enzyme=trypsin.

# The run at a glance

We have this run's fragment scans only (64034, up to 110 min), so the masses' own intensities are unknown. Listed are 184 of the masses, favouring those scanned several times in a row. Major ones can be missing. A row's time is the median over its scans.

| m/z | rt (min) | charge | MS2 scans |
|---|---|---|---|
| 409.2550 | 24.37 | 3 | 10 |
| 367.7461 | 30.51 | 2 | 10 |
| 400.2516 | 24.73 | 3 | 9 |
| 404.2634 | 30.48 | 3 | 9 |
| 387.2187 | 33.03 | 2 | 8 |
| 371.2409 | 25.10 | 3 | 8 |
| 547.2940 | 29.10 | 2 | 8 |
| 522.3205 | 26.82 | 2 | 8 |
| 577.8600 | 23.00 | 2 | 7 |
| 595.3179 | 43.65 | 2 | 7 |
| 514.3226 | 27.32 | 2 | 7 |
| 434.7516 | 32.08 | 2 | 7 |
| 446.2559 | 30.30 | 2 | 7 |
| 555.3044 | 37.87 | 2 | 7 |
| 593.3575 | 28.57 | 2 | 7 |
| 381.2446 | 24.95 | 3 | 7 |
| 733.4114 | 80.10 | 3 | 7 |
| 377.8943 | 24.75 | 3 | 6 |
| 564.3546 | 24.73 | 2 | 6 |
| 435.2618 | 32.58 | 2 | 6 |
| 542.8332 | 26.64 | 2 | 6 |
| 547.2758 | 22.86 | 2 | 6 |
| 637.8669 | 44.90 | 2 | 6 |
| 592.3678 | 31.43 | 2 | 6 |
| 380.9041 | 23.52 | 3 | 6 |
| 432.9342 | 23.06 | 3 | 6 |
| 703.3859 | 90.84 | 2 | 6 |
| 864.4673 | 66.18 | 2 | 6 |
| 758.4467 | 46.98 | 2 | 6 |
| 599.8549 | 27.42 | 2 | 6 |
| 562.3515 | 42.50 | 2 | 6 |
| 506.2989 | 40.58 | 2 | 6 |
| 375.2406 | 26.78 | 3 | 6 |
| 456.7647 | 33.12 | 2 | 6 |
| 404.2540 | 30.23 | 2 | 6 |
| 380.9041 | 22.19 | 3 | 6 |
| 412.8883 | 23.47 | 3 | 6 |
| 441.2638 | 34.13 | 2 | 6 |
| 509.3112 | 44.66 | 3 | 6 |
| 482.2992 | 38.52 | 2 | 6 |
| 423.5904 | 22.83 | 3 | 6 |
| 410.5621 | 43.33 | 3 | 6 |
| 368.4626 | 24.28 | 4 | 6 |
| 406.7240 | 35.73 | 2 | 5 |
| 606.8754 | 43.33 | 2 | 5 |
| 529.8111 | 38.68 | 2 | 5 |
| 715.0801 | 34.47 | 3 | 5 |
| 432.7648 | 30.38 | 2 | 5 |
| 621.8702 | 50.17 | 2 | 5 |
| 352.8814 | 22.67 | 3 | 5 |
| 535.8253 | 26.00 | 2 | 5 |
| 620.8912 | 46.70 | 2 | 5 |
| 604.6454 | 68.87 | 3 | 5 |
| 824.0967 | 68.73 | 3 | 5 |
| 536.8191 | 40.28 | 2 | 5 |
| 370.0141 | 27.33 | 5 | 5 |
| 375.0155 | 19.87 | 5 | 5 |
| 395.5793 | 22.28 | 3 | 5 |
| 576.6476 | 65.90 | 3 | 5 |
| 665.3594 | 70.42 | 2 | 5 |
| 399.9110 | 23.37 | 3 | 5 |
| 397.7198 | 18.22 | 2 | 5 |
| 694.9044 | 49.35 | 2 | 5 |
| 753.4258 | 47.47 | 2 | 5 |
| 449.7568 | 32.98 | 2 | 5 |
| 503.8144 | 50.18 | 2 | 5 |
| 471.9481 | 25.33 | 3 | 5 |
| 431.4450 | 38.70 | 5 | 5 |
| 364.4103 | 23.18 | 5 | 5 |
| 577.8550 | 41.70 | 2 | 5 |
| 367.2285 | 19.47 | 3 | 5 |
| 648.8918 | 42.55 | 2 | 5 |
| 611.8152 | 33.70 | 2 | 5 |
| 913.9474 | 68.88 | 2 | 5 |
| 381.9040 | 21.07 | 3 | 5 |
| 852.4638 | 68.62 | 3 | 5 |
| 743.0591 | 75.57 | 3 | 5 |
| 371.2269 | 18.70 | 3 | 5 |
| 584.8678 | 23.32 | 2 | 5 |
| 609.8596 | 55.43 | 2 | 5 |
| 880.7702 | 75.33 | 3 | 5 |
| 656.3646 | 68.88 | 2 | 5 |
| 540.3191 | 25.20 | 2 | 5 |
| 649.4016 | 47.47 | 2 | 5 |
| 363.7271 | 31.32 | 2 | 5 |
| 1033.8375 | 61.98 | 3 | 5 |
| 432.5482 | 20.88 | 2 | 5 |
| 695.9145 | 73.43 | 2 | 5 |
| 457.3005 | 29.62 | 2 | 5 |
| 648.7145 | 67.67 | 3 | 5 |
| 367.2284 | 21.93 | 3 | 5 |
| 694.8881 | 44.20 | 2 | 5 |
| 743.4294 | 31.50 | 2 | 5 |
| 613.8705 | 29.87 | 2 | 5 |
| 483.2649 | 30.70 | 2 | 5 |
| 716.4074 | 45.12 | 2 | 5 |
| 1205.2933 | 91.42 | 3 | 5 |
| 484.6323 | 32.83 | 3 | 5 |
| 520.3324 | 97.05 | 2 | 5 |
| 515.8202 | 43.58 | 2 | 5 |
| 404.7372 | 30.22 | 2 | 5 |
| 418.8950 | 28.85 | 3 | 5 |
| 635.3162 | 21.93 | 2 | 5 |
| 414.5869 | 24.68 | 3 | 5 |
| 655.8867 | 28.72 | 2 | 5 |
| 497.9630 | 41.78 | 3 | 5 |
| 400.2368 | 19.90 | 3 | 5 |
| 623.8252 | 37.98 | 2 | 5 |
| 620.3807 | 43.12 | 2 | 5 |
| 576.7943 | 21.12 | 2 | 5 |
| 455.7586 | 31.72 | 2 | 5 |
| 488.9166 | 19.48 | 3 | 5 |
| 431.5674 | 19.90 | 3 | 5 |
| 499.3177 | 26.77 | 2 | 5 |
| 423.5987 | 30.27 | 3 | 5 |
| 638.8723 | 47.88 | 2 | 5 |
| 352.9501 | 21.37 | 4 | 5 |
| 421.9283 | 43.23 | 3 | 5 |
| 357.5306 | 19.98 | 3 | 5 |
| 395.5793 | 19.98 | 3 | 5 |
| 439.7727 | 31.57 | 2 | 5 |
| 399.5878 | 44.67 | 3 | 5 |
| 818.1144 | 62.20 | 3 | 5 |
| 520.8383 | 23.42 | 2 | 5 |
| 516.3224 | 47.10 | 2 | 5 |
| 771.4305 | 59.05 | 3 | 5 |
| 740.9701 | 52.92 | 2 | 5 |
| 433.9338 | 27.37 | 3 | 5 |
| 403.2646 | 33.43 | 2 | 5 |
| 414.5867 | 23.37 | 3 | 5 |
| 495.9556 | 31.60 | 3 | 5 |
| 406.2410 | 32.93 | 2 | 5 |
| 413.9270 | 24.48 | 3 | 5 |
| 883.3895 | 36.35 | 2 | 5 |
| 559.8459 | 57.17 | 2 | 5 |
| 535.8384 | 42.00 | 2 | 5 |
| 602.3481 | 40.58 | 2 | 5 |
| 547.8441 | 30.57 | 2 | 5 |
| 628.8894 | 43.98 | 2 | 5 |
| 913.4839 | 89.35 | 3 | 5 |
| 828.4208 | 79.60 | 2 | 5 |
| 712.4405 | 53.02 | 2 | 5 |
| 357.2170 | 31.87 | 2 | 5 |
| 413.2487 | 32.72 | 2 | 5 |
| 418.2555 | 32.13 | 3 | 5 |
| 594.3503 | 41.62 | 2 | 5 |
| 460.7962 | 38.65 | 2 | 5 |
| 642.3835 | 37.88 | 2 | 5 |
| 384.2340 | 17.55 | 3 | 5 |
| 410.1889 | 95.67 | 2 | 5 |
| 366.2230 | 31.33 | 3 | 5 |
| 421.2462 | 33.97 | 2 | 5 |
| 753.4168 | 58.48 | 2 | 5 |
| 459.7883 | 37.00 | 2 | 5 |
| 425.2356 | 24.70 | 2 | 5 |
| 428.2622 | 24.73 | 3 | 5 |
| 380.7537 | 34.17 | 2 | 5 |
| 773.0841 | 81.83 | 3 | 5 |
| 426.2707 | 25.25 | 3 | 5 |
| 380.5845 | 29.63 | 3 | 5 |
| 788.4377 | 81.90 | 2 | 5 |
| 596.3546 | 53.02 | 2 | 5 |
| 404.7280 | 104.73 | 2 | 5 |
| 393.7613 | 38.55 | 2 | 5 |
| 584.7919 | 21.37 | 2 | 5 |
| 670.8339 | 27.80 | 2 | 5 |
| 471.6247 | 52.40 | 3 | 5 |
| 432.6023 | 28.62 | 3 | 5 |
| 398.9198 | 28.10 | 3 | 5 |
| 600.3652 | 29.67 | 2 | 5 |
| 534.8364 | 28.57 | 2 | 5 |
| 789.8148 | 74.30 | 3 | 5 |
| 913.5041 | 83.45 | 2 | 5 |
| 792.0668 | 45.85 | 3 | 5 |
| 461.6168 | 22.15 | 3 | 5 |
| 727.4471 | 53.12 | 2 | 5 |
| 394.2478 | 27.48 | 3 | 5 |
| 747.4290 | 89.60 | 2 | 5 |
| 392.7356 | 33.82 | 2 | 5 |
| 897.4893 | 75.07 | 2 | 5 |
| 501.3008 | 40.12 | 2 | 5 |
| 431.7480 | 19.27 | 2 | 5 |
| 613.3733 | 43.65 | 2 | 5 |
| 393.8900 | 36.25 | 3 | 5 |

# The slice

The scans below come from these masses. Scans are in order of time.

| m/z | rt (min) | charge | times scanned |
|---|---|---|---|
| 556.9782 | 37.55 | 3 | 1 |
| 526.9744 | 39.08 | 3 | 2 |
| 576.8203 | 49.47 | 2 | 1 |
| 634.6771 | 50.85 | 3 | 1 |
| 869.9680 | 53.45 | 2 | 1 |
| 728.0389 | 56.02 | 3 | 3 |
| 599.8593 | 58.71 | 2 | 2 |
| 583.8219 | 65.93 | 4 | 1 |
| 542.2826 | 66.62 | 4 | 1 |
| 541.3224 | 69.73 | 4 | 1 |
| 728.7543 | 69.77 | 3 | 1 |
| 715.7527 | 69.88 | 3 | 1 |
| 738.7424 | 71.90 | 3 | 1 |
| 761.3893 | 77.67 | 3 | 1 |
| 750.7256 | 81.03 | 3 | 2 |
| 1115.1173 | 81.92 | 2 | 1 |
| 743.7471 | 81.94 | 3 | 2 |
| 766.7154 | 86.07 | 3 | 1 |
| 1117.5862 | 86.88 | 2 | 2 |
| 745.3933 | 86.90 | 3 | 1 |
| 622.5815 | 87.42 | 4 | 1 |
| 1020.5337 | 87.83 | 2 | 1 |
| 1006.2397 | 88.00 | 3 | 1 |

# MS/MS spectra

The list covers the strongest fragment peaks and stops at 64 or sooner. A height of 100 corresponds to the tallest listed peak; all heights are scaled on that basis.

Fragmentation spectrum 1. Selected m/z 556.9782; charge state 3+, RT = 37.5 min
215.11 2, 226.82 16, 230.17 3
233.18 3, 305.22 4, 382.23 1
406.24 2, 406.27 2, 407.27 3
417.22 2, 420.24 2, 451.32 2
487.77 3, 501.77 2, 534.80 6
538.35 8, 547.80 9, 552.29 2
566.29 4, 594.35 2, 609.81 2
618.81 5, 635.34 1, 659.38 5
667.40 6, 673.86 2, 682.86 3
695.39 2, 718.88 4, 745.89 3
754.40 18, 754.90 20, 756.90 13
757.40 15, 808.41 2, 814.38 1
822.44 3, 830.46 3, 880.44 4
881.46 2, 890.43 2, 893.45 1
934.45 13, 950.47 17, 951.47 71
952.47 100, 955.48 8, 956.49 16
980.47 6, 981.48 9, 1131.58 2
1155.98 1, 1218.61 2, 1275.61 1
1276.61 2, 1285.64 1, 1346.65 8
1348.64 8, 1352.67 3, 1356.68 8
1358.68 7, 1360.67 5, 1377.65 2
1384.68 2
Assigned peaks:
451.32 y1
538.35 y2
667.40 y3
830.46 y4
420.24 b4++
501.77 b5++
1131.58 b6
566.29 b6++
1218.61 b7
609.81 b7++
659.38 b3-NH3
822.44 b4-NH3
305.22 intact tag
Rank 1: [TMTpro]-RNTYYESK[TMTpro], strong, 90%

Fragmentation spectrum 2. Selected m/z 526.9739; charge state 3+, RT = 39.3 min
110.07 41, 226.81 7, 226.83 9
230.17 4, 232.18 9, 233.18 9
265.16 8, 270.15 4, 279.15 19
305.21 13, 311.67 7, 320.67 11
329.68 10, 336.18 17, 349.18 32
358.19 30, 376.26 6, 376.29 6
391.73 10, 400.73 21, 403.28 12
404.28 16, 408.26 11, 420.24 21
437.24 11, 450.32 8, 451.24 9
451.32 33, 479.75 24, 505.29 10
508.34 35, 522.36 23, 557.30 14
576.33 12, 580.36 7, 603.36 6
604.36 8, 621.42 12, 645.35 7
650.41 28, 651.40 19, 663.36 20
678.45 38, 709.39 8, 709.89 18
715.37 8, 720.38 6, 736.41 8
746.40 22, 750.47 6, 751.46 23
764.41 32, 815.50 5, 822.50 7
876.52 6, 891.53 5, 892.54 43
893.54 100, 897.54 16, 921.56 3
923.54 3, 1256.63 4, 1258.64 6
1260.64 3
Assigned peaks:
451.32 y1
508.34 y2
621.42 y3
678.45 y4
815.50 y5
408.26 y5++
505.29 b2
576.33 b3
663.36 b4
764.41 b5
451.24 b6++
479.75 b7++
645.35 b4-H2O
746.40 b5-H2O
736.41 a5
110.07 imm H
305.21 intact tag
Rank 1: [TMTpro]-AQ[Deamidated]ASTHGIGK[TMTpro], very strong, 99%

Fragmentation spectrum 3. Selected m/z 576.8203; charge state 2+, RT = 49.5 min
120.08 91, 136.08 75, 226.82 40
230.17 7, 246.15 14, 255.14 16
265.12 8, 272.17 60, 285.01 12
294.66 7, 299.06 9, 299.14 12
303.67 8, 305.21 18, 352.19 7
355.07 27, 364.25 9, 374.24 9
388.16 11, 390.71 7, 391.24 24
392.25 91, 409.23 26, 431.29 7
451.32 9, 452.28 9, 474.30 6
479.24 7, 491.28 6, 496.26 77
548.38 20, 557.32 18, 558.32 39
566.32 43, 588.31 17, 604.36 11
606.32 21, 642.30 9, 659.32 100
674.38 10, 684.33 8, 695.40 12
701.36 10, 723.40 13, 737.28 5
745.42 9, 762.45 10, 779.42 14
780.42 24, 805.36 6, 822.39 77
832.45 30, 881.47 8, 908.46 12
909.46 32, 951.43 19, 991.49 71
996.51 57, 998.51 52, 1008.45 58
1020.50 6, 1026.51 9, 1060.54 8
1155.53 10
Assigned peaks:
701.36 y6
452.28 b1
566.32 b2
762.45 b4
684.33 y6-NH3
745.42 b4-NH3
832.45 b5-NH3
120.08 imm F
305.21 intact tag
Rank 1: [TMTpro]-FNPVSER, moderate, 80%; or another sequence or form, very weak, 20%
Likely interfering peptide: [TMTpro]-SPSFGEYYSHPR, 3+, precursor 577.62. Ions: y2 272.17, y3 409.23, y4 496.26, y5 659.32, b4 723.40, b5 780.42, y6 822.39, b6 909.46, y7 951.43, y8 1008.45, y9 1155.53

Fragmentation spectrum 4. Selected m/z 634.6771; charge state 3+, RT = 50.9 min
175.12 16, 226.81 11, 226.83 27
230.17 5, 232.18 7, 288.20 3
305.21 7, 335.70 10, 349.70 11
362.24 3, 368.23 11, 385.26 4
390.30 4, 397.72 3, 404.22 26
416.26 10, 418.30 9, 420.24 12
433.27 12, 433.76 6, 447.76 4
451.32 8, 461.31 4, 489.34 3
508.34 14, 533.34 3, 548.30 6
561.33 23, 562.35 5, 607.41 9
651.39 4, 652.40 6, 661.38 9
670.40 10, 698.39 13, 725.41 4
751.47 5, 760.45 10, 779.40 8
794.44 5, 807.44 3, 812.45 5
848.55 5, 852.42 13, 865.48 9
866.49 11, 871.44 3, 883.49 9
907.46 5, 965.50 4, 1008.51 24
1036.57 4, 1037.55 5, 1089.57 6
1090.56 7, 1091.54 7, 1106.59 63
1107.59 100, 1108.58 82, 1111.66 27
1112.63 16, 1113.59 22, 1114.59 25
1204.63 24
Assigned peaks:
175.12 y1
288.20 y2
416.26 y3
779.40 y6
907.46 y7
1008.51 y8
1204.63 y10
433.27 b1
561.33 b2
698.39 b3
349.70 b3++
447.76 b5++
1089.57 y9-H2O
1106.59 b7-NH3
533.34 a2
670.40 a3
305.21 intact tag
Rank 1: [TMTpro]-QQHPVTQFTDQLR, very strong, 99%
Likely interfering peptide: [TMTpro]-IAYVDQTR, 2+, precursor 635.36. Ions: y3 404.22, b2 489.34, b3 652.40, b4 751.47, y7 852.42, b5 866.49

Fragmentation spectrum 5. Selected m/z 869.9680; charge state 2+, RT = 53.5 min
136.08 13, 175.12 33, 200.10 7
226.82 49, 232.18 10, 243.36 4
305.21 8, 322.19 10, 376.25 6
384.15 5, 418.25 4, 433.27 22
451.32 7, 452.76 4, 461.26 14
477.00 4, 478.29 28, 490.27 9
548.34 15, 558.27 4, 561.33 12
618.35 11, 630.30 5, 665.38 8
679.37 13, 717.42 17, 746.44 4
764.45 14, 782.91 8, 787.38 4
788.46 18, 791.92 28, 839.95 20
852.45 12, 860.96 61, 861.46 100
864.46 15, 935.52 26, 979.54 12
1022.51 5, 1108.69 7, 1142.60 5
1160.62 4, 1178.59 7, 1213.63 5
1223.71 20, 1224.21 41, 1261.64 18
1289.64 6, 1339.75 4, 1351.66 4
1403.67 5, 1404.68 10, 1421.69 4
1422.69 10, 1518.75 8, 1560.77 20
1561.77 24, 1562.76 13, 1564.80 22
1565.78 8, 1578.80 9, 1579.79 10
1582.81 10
Assigned peaks:
175.12 y1
478.29 y3
1022.51 y8
1178.59 y10
433.27 b1
561.33 b2
618.35 b3
717.42 b4
788.46 b5
935.52 b6
1261.64 b9
1564.80 b11
782.91 b11++
461.26 y3-NH3
787.38 y6-NH3
1289.64 y11-NH3
860.96 precursor-H2O++
861.46 precursor-NH3++
630.30 int. PNDFR
305.21 intact tag
Rank 1: [TMTpro]-QQGVAFPNDFRR, very strong, 99%

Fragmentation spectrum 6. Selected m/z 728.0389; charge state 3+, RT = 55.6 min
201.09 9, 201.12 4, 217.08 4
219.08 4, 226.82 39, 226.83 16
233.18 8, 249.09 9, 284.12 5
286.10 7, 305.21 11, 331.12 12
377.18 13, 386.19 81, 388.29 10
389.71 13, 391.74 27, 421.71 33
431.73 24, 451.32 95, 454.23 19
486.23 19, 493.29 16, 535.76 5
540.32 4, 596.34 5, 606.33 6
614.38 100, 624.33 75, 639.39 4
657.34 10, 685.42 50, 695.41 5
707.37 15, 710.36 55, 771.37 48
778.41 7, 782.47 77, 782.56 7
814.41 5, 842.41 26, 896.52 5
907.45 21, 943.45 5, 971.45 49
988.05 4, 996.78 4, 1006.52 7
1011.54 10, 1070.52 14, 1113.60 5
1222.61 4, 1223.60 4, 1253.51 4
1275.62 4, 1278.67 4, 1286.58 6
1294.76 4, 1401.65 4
Assigned peaks:
451.32 y1
614.38 y2
685.42 y3
782.47 y4
391.74 y4++
896.52 y5
1011.54 y6
493.29 b2
624.33 b3
771.37 b4
842.41 b5
971.45 b6
1070.52 b7
1286.58 b9
707.37 b4-CH4SO
778.41 b5-CH4SO
907.45 b6-CH4SO
1006.52 b7-CH4SO
596.34 a3
814.41 a5
943.45 a6
201.09 int. AE
201.12 int. VT
217.08 int. TD
219.08 int. M[Oxidation]A
331.12 int. TDN
305.21 intact tag
Rank 1: [TMTpro]-STMM[Oxidation]AEVTDNPAYK[TMTpro], very strong, 98%

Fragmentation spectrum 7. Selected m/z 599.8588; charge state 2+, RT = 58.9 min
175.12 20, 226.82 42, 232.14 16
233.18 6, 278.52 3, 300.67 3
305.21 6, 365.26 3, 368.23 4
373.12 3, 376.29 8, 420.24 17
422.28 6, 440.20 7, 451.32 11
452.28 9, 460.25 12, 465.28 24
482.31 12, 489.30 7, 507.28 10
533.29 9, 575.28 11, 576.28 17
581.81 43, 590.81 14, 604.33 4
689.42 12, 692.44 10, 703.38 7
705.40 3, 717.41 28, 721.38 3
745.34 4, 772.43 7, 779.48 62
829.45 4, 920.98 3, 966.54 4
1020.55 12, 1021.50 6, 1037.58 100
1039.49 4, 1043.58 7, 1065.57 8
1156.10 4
Assigned peaks:
175.12 y1
482.31 y4
692.44 y6
779.48 y7
420.24 b1
507.28 b2
604.33 b3
717.41 b4
368.23 y3-NH3
465.28 y4-NH3
689.42 a4
305.21 intact tag
Rank 1: [TMTpro]-DSPLPPLR, very strong, 98%

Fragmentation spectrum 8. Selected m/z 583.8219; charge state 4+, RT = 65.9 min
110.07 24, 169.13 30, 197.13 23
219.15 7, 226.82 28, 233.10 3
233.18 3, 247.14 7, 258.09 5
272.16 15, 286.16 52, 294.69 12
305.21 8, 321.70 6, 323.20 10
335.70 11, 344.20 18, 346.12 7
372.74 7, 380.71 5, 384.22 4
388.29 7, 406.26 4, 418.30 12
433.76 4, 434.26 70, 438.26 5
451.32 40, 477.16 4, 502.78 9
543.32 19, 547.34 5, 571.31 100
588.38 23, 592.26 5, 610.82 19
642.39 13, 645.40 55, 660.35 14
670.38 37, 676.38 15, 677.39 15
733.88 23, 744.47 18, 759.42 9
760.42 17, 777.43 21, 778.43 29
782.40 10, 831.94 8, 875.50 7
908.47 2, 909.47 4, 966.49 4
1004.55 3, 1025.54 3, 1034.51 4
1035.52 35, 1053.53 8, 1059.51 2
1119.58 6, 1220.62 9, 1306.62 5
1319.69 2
Assigned peaks:
451.32 y1
588.38 y2
294.69 y2++
645.40 y3
323.20 y3++
744.47 y4
372.74 y4++
875.50 y5
438.26 y5++
1004.55 y6
502.78 y6++
1119.58 y7
1220.62 y8
610.82 y8++
1319.69 y9
660.35 y9++
733.88 y10++
831.94 y12++
434.26 b1
571.31 b2
286.16 b2++
670.38 b3
335.70 b3++
384.22 b4++
433.76 b5++
406.26 a1
543.32 a2
642.39 a3
169.13 int. VP-CO
197.13 int. VP
219.15 int. VF-CO
247.14 int. VF
344.20 int. PVF
346.12 int. TDE
477.16 int. TDEM
110.07 imm H
305.21 intact tag
Rank 1: [TMTpro]-Q[Deamidated]HVPVFVTDEMVGHK[TMTpro], very strong, 99%

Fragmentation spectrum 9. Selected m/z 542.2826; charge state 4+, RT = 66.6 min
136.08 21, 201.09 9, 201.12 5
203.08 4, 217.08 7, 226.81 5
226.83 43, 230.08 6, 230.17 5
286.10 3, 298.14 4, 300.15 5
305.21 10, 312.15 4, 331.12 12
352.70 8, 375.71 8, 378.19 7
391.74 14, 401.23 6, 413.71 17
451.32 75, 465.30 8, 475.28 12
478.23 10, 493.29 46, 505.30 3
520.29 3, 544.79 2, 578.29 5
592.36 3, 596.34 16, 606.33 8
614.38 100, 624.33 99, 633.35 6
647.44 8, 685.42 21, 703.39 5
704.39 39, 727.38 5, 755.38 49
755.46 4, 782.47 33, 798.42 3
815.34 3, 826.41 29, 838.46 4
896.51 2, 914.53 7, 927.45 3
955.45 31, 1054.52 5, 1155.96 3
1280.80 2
Relative to scan 6, this peptide measures about 15.99 Da lighter. Shared peaks include scan 6's b2, b3, y1, y2, y3, y4, y4++ and y5. Moved by the same mass: that scan's b4 to 755.38, b5 to 826.41, b6 to 955.45, b7 to 1054.52.
Assigned peaks:
451.32 y1
614.38 y2
685.42 y3
782.47 y4
391.74 y4++
896.51 y5
493.29 b2
624.33 b3
755.38 b4
826.41 b5
955.45 b6
1054.52 b7
475.28 b2-H2O
465.30 a2
596.34 a3
727.38 a4
798.42 a5
201.09 int. AE
201.12 int. VT
203.08 int. MA
217.08 int. TD
230.08 int. DN
300.15 int. AEV
331.12 int. TDN
136.08 imm Y
305.21 intact tag
Rank 1: [TMTpro]-STMMAEVTDNPAYK[TMTpro], very strong, 99%

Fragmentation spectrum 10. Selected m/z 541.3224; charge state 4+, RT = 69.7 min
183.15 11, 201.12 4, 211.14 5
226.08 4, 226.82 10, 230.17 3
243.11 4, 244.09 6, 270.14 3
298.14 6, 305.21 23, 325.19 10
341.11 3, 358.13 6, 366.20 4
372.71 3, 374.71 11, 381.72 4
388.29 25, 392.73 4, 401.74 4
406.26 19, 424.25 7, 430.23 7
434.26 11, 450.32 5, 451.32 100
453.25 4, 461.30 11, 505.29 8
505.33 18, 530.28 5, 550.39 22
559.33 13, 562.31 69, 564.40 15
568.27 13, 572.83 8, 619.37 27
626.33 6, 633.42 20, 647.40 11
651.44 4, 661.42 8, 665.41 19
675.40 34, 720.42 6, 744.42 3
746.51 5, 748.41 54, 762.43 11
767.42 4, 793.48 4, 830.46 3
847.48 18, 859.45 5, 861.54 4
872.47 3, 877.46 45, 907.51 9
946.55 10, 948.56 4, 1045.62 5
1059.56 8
Assigned peaks:
451.32 y1
550.39 y2
665.41 y3
793.48 y4
907.51 y5
559.33 y7++
406.26 b1
505.33 b2
619.37 b3
748.41 b4
847.48 b5
946.55 b6
1045.62 b7
647.40 y3-H2O
830.46 b5-NH3
720.42 a4
183.15 int. PI-CO
211.14 int. PI
226.08 int. NE-H2O
243.11 int. NQ
244.09 int. NE
325.19 int. PIN
358.13 int. NQD
453.25 int. PINQ
568.27 int. PINQD
305.21 intact tag
Rank 1: [TMTpro]-TVNEVVVPINQDVK[TMTpro], very strong, 99%

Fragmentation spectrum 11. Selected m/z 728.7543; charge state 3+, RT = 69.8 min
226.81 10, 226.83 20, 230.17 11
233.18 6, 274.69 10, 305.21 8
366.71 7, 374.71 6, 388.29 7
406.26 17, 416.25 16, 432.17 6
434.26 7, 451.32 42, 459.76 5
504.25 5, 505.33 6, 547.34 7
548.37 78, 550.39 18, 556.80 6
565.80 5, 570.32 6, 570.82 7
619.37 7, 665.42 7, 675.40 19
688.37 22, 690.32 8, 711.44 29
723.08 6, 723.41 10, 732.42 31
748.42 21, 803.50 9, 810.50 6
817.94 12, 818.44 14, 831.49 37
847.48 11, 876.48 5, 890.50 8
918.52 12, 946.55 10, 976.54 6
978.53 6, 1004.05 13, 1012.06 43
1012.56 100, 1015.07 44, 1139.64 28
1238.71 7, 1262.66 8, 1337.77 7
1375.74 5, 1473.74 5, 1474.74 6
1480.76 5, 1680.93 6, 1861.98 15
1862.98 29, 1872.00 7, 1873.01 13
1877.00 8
Compared with scan 10, this peptide measures about 21.98 Da heavier. Recurring here: scan 10's b1, b2, b3, b4, b5, b6, y1 and y2. Shifted by that mass, divided by the ion's charge: that scan's y7++ to 570.32.
Assigned peaks:
451.32 y1
550.39 y2
1139.64 y7
570.32 y7++
1238.71 y8
1337.77 y9
406.26 b1
505.33 b2
619.37 b3
748.42 b4
847.48 b5
946.55 b6
723.08 precursor-NH3+++
305.21 intact tag
570.82 y7++ isotope
723.41 precursor-NH3+++ isotope
Rank 1: [TMTpro]-TVNEVVVPINQDVK[TMTpro] + a sodium ion in place of a proton (+21.982 Da) (site open), strong, 90%

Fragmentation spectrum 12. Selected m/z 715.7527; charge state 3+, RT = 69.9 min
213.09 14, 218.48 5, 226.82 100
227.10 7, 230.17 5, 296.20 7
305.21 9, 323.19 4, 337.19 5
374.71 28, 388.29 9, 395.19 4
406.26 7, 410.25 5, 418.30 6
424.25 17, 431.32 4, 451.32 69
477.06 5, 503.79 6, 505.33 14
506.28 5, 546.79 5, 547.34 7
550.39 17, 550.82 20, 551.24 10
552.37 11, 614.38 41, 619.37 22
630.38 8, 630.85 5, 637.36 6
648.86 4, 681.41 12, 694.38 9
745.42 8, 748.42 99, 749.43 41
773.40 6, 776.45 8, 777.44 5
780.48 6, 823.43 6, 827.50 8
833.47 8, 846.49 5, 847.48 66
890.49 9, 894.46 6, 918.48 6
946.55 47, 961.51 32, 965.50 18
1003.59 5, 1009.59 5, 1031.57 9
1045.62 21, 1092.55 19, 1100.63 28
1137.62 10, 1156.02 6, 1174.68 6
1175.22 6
Assigned peaks:
451.32 y1
550.39 y2
890.49 y5
1100.63 y7
550.82 y7++
406.26 b1
505.33 b2
619.37 b3
748.42 b4
847.48 b5
946.55 b6
1045.62 b7
776.45 y4-NH3
296.20 int. VVP
551.24 int. PIN[Ammonia-loss]QD
305.21 intact tag
Rank 1: [TMTpro]-TVNEVVVPIN[Ammonia-loss]QDVK[TMTpro], weak, 40%; or [TMTpro]-TVNEVVVPINQ[Ammonia-loss]DVK[TMTpro], very weak, 30%; or another sequence or form, very weak, 30%

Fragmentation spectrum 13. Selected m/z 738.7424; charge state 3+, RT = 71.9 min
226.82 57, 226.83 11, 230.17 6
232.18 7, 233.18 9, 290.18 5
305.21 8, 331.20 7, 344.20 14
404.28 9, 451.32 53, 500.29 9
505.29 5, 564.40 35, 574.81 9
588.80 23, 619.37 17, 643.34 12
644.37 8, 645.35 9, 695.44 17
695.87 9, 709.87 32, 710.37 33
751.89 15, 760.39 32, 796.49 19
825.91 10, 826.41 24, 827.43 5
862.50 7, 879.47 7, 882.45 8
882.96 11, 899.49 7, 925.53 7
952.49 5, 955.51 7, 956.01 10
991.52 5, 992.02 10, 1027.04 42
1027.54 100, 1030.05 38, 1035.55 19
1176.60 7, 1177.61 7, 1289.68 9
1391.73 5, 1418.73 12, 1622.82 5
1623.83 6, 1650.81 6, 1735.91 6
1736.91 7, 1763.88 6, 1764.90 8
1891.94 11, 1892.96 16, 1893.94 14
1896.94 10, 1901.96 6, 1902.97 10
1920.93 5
Assigned peaks:
451.32 y1
564.40 y2
695.44 y3
796.49 y4
925.53 y5
505.29 b2
331.20 b3++
1176.60 b8
588.80 b8++
1289.68 b9
645.35 b9++
1418.73 b10
709.87 b10++
760.39 b11++
1650.81 b12
825.91 b12++
882.45 b13++
644.37 b3-NH3
899.49 b6-NH3
1622.82 a12
305.21 intact tag
710.37 b10++ isotope
882.96 b13++ isotope
1177.61 b8 isotope
1623.83 a12 isotope
Rank 1: [TMTpro]-AERPASMELETMLK[TMTpro], very strong, 99%

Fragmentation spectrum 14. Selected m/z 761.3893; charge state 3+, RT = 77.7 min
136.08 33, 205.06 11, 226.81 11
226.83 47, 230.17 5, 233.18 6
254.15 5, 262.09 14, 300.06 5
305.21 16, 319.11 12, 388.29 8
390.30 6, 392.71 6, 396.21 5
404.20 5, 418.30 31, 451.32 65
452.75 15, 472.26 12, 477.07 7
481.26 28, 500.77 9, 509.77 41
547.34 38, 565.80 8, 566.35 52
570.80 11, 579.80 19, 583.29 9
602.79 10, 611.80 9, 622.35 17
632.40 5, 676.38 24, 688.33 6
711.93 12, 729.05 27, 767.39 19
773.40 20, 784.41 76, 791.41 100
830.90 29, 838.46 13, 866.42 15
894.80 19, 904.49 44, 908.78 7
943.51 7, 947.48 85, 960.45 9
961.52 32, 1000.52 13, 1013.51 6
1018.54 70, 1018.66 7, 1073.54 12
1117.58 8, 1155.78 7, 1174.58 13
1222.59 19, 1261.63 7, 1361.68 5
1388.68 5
Assigned peaks:
451.32 y1
566.35 y2
784.41 y3
392.71 y3++
947.48 y4
1117.58 y6
418.30 b1
547.34 b2
676.38 b3
791.41 b4
904.49 b5
961.52 b6
1018.54 b7
1222.59 b9
767.39 y3-NH3
773.40 b4-H2O
943.51 b6-H2O
1000.52 b7-H2O
390.30 a1
205.06 int. GM[Oxidation]
262.09 int. GGM[Oxidation]
319.11 int. GGM[Oxidation]G
136.08 imm Y
305.21 intact tag
Rank 1: [TMTpro]-IEEDLGGM[Oxidation]GLYW[Dioxidation]DK[TMTpro], strong, 90%

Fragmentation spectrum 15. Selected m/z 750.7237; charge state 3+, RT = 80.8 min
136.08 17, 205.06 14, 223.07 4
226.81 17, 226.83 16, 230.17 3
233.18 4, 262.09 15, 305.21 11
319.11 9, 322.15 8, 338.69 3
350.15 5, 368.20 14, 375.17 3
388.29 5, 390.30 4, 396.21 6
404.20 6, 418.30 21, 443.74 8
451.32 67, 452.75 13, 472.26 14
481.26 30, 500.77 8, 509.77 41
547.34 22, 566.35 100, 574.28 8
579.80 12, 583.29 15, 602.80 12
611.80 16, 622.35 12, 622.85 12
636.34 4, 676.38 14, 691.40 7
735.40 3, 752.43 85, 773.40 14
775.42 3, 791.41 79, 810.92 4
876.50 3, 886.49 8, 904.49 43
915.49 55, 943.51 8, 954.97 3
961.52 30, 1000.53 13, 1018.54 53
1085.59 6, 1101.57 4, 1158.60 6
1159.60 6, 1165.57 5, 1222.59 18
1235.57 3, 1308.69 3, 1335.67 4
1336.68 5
Relative to scan 14, the neutral mass is about 32.00 Da lighter. Shared peaks include that scan's b3, b4, b5, b6, b7, b9, y1 and y2. Shifted by that mass: scan 14's y3 to 752.43, y4 to 915.49, y6 to 1085.59.
Assigned peaks:
451.32 y1
566.35 y2
752.43 y3
915.49 y4
1085.59 y6
418.30 b1
547.34 b2
676.38 b3
791.41 b4
904.49 b5
961.52 b6
1018.54 b7
1165.57 b8
1222.59 b9
1335.67 b10
735.40 y3-NH3
368.20 y3-NH3++
773.40 b4-H2O
886.49 b5-H2O
943.51 b6-H2O
1000.53 b7-H2O
1101.57 b8-CH4SO
390.30 a1
876.50 a5
205.06 int. GM[Oxidation]
262.09 int. GGM[Oxidation]
319.11 int. GGM[Oxidation]G
322.15 int. YW-CO
350.15 int. YW
375.17 int. LGGM[Oxidation]
136.08 imm Y
305.21 intact tag
1336.68 b10 isotope
Rank 1: [TMTpro]-IEEDLGGM[Oxidation]GLYWDK[TMTpro], very strong, 99%

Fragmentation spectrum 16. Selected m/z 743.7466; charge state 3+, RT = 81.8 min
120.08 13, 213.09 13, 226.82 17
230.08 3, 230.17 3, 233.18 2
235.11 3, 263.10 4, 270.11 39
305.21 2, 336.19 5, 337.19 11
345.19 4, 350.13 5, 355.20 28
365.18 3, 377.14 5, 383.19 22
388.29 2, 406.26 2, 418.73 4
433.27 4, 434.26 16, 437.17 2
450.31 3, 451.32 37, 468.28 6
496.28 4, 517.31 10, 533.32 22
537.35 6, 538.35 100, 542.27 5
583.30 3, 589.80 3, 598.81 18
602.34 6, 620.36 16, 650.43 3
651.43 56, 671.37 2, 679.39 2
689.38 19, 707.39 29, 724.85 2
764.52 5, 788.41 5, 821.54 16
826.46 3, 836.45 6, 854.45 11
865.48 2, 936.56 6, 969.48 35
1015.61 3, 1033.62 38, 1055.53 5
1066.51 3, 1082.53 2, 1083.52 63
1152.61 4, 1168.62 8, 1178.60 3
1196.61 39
Assigned peaks:
451.32 y1
538.35 y2
651.43 y3
764.52 y4
821.54 y5
936.56 y6
1033.62 y7
517.31 y7++
434.26 b1
533.32 b2
620.36 b3
707.39 b4
854.45 b5
969.48 b6
1083.52 b7
1196.61 b8
1015.61 y7-H2O
602.34 b3-H2O
689.38 b4-H2O
836.45 b5-H2O
1066.51 b7-NH3
1178.60 b8-H2O
406.26 a1
679.39 a4
826.46 a5
1055.53 a7
1168.62 a8
213.09 int. PD
230.08 int. DN
235.11 int. SF
263.10 int. FD
270.11 int. PDG
350.13 int. SFD
377.14 int. FDN
383.19 int. LPDG
437.17 int. SSFD
496.28 int. PDGLI
583.30 int. PDGLIS
120.08 imm F
305.21 intact tag
Rank 1: [TMTpro]-EVSSFDNLPDGLISK[TMTpro], very strong, 99%

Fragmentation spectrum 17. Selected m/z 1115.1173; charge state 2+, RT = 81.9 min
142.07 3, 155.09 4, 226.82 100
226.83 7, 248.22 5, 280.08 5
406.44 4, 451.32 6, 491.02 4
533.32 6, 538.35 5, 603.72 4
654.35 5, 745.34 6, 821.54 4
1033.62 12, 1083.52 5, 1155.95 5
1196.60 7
Same neutral mass as scan 16, at another charge and at about the same time. The peaks in common include that scan's b2, b7, b8, y1, y2, y5 and y7.
Assigned peaks:
451.32 y1
538.35 y2
821.54 y5
1033.62 y7
533.32 b2
1083.52 b7
1196.60 b8
Rank 1: [TMTpro]-EVSSFDNLPDGLISK[TMTpro], strong, 90%

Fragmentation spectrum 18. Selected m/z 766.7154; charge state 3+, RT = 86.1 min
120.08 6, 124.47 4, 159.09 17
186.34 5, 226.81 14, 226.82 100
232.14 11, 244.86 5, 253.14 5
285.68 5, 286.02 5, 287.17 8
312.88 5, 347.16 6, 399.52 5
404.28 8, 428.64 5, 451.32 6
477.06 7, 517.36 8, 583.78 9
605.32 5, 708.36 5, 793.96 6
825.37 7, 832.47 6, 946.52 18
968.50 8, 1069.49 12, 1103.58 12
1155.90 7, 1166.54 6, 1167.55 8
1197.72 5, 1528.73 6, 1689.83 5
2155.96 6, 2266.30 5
Assigned peaks:
232.14 y2
347.16 y3
825.37 y7
1069.49 y9
1166.54 y10
583.78 y10++
404.28 b1
517.36 b2
832.47 b5
946.52 b6
120.08 imm F
159.09 imm W
1167.55 y10 isotope
Rank 1: [TMTpro]-VLAEDNWPPFSYVEN[Deamidated]GR, very strong, 98%

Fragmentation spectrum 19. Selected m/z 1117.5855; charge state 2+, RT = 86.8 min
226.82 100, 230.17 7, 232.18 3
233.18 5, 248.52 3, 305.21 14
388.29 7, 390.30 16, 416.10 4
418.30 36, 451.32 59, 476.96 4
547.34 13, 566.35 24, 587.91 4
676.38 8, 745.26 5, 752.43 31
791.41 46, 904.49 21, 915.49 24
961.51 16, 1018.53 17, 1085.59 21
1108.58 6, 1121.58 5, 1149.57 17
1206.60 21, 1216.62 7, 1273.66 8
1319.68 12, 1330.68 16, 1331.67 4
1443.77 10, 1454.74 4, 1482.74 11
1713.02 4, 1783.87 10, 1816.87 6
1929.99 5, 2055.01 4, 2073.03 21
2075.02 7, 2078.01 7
Compared with scan 15, the neutral mass is about 15.99 Da lighter. Shared peaks include that scan's b5, b6, b7, y1, y2, y3, y4 and y6. Moved by the same mass: that scan's b8 to 1149.57, b9 to 1206.60, b10 to 1319.68.
Assigned peaks:
451.32 y1
566.35 y2
752.43 y3
915.49 y4
1085.59 y6
1216.62 y7
1273.66 y8
1330.68 y9
1443.77 y10
1816.87 y13
418.30 b1
547.34 b2
676.38 b3
791.41 b4
904.49 b5
961.51 b6
1018.53 b7
1149.57 b8
1206.60 b9
1319.68 b10
1482.74 b11
390.30 a1
1121.58 a8
1454.74 a11
1108.58 precursor-H2O++
305.21 intact tag
Rank 1: [TMTpro]-IEEDLGGMGLYWDK[TMTpro], very strong, 99%

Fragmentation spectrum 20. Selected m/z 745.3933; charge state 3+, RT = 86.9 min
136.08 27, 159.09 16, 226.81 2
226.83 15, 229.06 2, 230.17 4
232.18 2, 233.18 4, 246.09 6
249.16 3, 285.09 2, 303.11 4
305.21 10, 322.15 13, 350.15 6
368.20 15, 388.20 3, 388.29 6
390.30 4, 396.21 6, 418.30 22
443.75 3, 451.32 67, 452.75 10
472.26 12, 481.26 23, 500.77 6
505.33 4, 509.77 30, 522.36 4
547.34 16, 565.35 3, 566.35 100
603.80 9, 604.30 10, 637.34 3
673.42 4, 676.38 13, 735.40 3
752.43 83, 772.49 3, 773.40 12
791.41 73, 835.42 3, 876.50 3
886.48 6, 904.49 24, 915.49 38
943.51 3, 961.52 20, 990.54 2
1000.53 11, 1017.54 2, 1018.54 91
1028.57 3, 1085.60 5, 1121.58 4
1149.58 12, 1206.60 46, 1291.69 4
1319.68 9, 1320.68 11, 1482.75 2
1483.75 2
Same neutral mass as scan 19, at another charge and at about the same time. The peaks in common include scan 19's b9, b10, b11, y1, y2, y3, y4 and y6.
Assigned peaks:
451.32 y1
566.35 y2
752.43 y3
915.49 y4
1028.57 y5
1085.60 y6
418.30 b1
547.34 b2
676.38 b3
791.41 b4
904.49 b5
961.52 b6
1018.54 b7
1149.58 b8
1206.60 b9
1319.68 b10
1482.75 b11
735.40 y3-NH3
368.20 y3-NH3++
835.42 y12-H2O++
773.40 b4-H2O
886.48 b5-H2O
943.51 b6-H2O
1000.53 b7-H2O
390.30 a1
876.50 a5
990.54 a7
1121.58 a8
1291.69 a10
246.09 int. GGM
303.11 int. GGMG
322.15 int. YW-CO
350.15 int. YW
136.08 imm Y
159.09 imm W
305.21 intact tag
1320.68 b10 isotope
1483.75 b11 isotope
Rank 1: [TMTpro]-IEEDLGGMGLYWDK[TMTpro], very strong, 99%

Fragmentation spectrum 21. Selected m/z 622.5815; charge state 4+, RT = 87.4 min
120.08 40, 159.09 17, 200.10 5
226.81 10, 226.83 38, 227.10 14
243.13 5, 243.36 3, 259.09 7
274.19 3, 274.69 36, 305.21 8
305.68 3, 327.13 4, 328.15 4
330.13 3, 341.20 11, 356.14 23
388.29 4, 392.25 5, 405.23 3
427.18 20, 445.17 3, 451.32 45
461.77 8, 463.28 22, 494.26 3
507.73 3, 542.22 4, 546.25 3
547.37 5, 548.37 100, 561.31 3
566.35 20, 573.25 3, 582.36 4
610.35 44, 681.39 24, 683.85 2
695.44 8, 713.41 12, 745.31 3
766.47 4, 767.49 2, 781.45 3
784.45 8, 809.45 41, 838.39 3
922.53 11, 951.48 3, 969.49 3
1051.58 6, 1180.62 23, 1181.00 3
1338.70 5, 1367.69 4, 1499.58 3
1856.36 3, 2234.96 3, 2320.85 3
Assigned peaks:
451.32 y1
548.37 y2
274.69 y2++
695.44 y3
766.47 y4
561.31 y7++
392.25 b1
463.28 b2
610.35 b3
681.39 b4
809.45 b5
922.53 b6
1051.58 b7
1180.62 b8
582.36 a3
781.45 a5
200.10 int. AQ
227.10 int. PE
243.13 int. IE
259.09 int. EE
330.13 int. EEA
356.14 int. PEE
427.18 int. PEEA
445.17 int. EEW
542.22 int. EEWP
120.08 imm F
159.09 imm W
305.21 intact tag
Rank 1: [TMTpro]-SAFAQIEEWPEEAFPK[TMTpro], very strong, 99%

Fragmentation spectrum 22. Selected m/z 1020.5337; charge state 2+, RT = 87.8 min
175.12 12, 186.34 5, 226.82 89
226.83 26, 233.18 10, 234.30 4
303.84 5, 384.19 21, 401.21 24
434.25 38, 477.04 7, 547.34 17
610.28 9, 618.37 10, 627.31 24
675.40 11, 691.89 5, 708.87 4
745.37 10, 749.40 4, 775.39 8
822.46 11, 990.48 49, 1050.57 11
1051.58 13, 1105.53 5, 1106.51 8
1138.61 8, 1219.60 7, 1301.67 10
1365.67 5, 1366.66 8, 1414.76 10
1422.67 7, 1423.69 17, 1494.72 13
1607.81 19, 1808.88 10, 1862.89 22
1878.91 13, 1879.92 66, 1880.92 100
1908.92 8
Assigned peaks:
175.12 y1
401.21 y3
627.31 y5
990.48 y8
1365.67 y11
1422.67 y12
434.25 b1
547.34 b2
618.37 b3
675.40 b4
822.46 b5
1050.57 b7
384.19 y3-NH3
610.28 y5-NH3
1051.58 b7 isotope
Rank 1: [TMTpro]-ELAGFLDSYIPEPER, very strong, 99%

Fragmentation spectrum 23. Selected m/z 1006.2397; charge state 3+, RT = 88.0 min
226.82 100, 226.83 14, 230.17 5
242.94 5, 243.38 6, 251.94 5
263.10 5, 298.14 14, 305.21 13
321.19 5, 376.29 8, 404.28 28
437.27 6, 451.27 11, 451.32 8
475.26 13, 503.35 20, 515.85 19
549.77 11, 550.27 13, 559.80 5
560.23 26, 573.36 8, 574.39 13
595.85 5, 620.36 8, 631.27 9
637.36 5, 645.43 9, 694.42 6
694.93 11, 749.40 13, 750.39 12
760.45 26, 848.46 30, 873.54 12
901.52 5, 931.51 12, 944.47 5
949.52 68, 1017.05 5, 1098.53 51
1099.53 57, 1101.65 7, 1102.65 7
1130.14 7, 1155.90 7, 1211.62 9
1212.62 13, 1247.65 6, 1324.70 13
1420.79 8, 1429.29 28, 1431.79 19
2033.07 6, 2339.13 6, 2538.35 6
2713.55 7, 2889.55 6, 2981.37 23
Assigned peaks:
451.32 y1
515.85 y3++
573.36 y4++
694.42 y6++
901.52 y10++
404.28 b1
503.35 b2
574.39 b3
645.43 b4
760.45 b5
873.54 b6
1101.65 b8
376.29 a1
305.21 intact tag
1102.65 b8 isotope
Rank 1: [TMTpro]-VVAADILDNGELDLEDFK[TMTpro]K[TMTpro], very strong, 99%
Likely interfering peptide: [TMTpro]-SIDEVTPAEFDALLLPGGHSPDYLR, 3+, precursor 1006.19. Ions: y3 451.27, b3 620.36, b4 749.40, b5 848.46, b6 949.52, y10 1098.53, y11 1211.62, y12 1324.70

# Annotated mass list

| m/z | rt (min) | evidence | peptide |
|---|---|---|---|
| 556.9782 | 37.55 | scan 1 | [TMTpro]-RNTYYESK[TMTpro] |
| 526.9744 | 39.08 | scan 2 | [TMTpro]-AQ[Deamidated]ASTHGIGK[TMTpro] |
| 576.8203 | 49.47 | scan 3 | [TMTpro]-FNPVSER (uncertain) |
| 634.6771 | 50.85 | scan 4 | [TMTpro]-QQHPVTQFTDQLR |
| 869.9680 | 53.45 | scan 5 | [TMTpro]-QQGVAFPNDFRR |
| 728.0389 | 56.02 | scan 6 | [TMTpro]-STMM[Oxidation]AEVTDNPAYK[TMTpro] |
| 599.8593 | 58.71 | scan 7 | [TMTpro]-DSPLPPLR |
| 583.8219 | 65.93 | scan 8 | [TMTpro]-Q[Deamidated]HVPVFVTDEMVGHK[TMTpro] |
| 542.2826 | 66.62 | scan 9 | [TMTpro]-STMMAEVTDNPAYK[TMTpro] |
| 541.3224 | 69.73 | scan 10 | [TMTpro]-TVNEVVVPINQDVK[TMTpro] |
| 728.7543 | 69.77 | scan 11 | [TMTpro]-TVNEVVVPINQDVK[TMTpro] plus a sodium ion in place of a proton (+21.982 Da), site not determined |
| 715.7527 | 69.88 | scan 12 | [TMTpro]-TVNEVVVPIN[Ammonia-loss]QDVK[TMTpro] (only a guess) |
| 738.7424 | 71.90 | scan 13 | [TMTpro]-AERPASMELETMLK[TMTpro] |
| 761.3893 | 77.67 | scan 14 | [TMTpro]-IEEDLGGM[Oxidation]GLYW[Dioxidation]DK[TMTpro] |
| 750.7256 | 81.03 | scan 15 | [TMTpro]-IEEDLGGM[Oxidation]GLYWDK[TMTpro] |
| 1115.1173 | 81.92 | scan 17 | [TMTpro]-EVSSFDNLPDGLISK[TMTpro] |
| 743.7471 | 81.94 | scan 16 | [TMTpro]-EVSSFDNLPDGLISK[TMTpro] |
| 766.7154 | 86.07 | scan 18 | [TMTpro]-VLAEDNWPPFSYVEN[Deamidated]GR |
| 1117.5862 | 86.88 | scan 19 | [TMTpro]-IEEDLGGMGLYWDK[TMTpro] |
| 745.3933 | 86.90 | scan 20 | [TMTpro]-IEEDLGGMGLYWDK[TMTpro] |
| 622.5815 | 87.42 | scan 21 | [TMTpro]-SAFAQIEEWPEEAFPK[TMTpro] |
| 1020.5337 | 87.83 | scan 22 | [TMTpro]-ELAGFLDSYIPEPER |
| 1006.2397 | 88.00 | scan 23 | [TMTpro]-VVAADILDNGELDLEDFK[TMTpro]K[TMTpro] |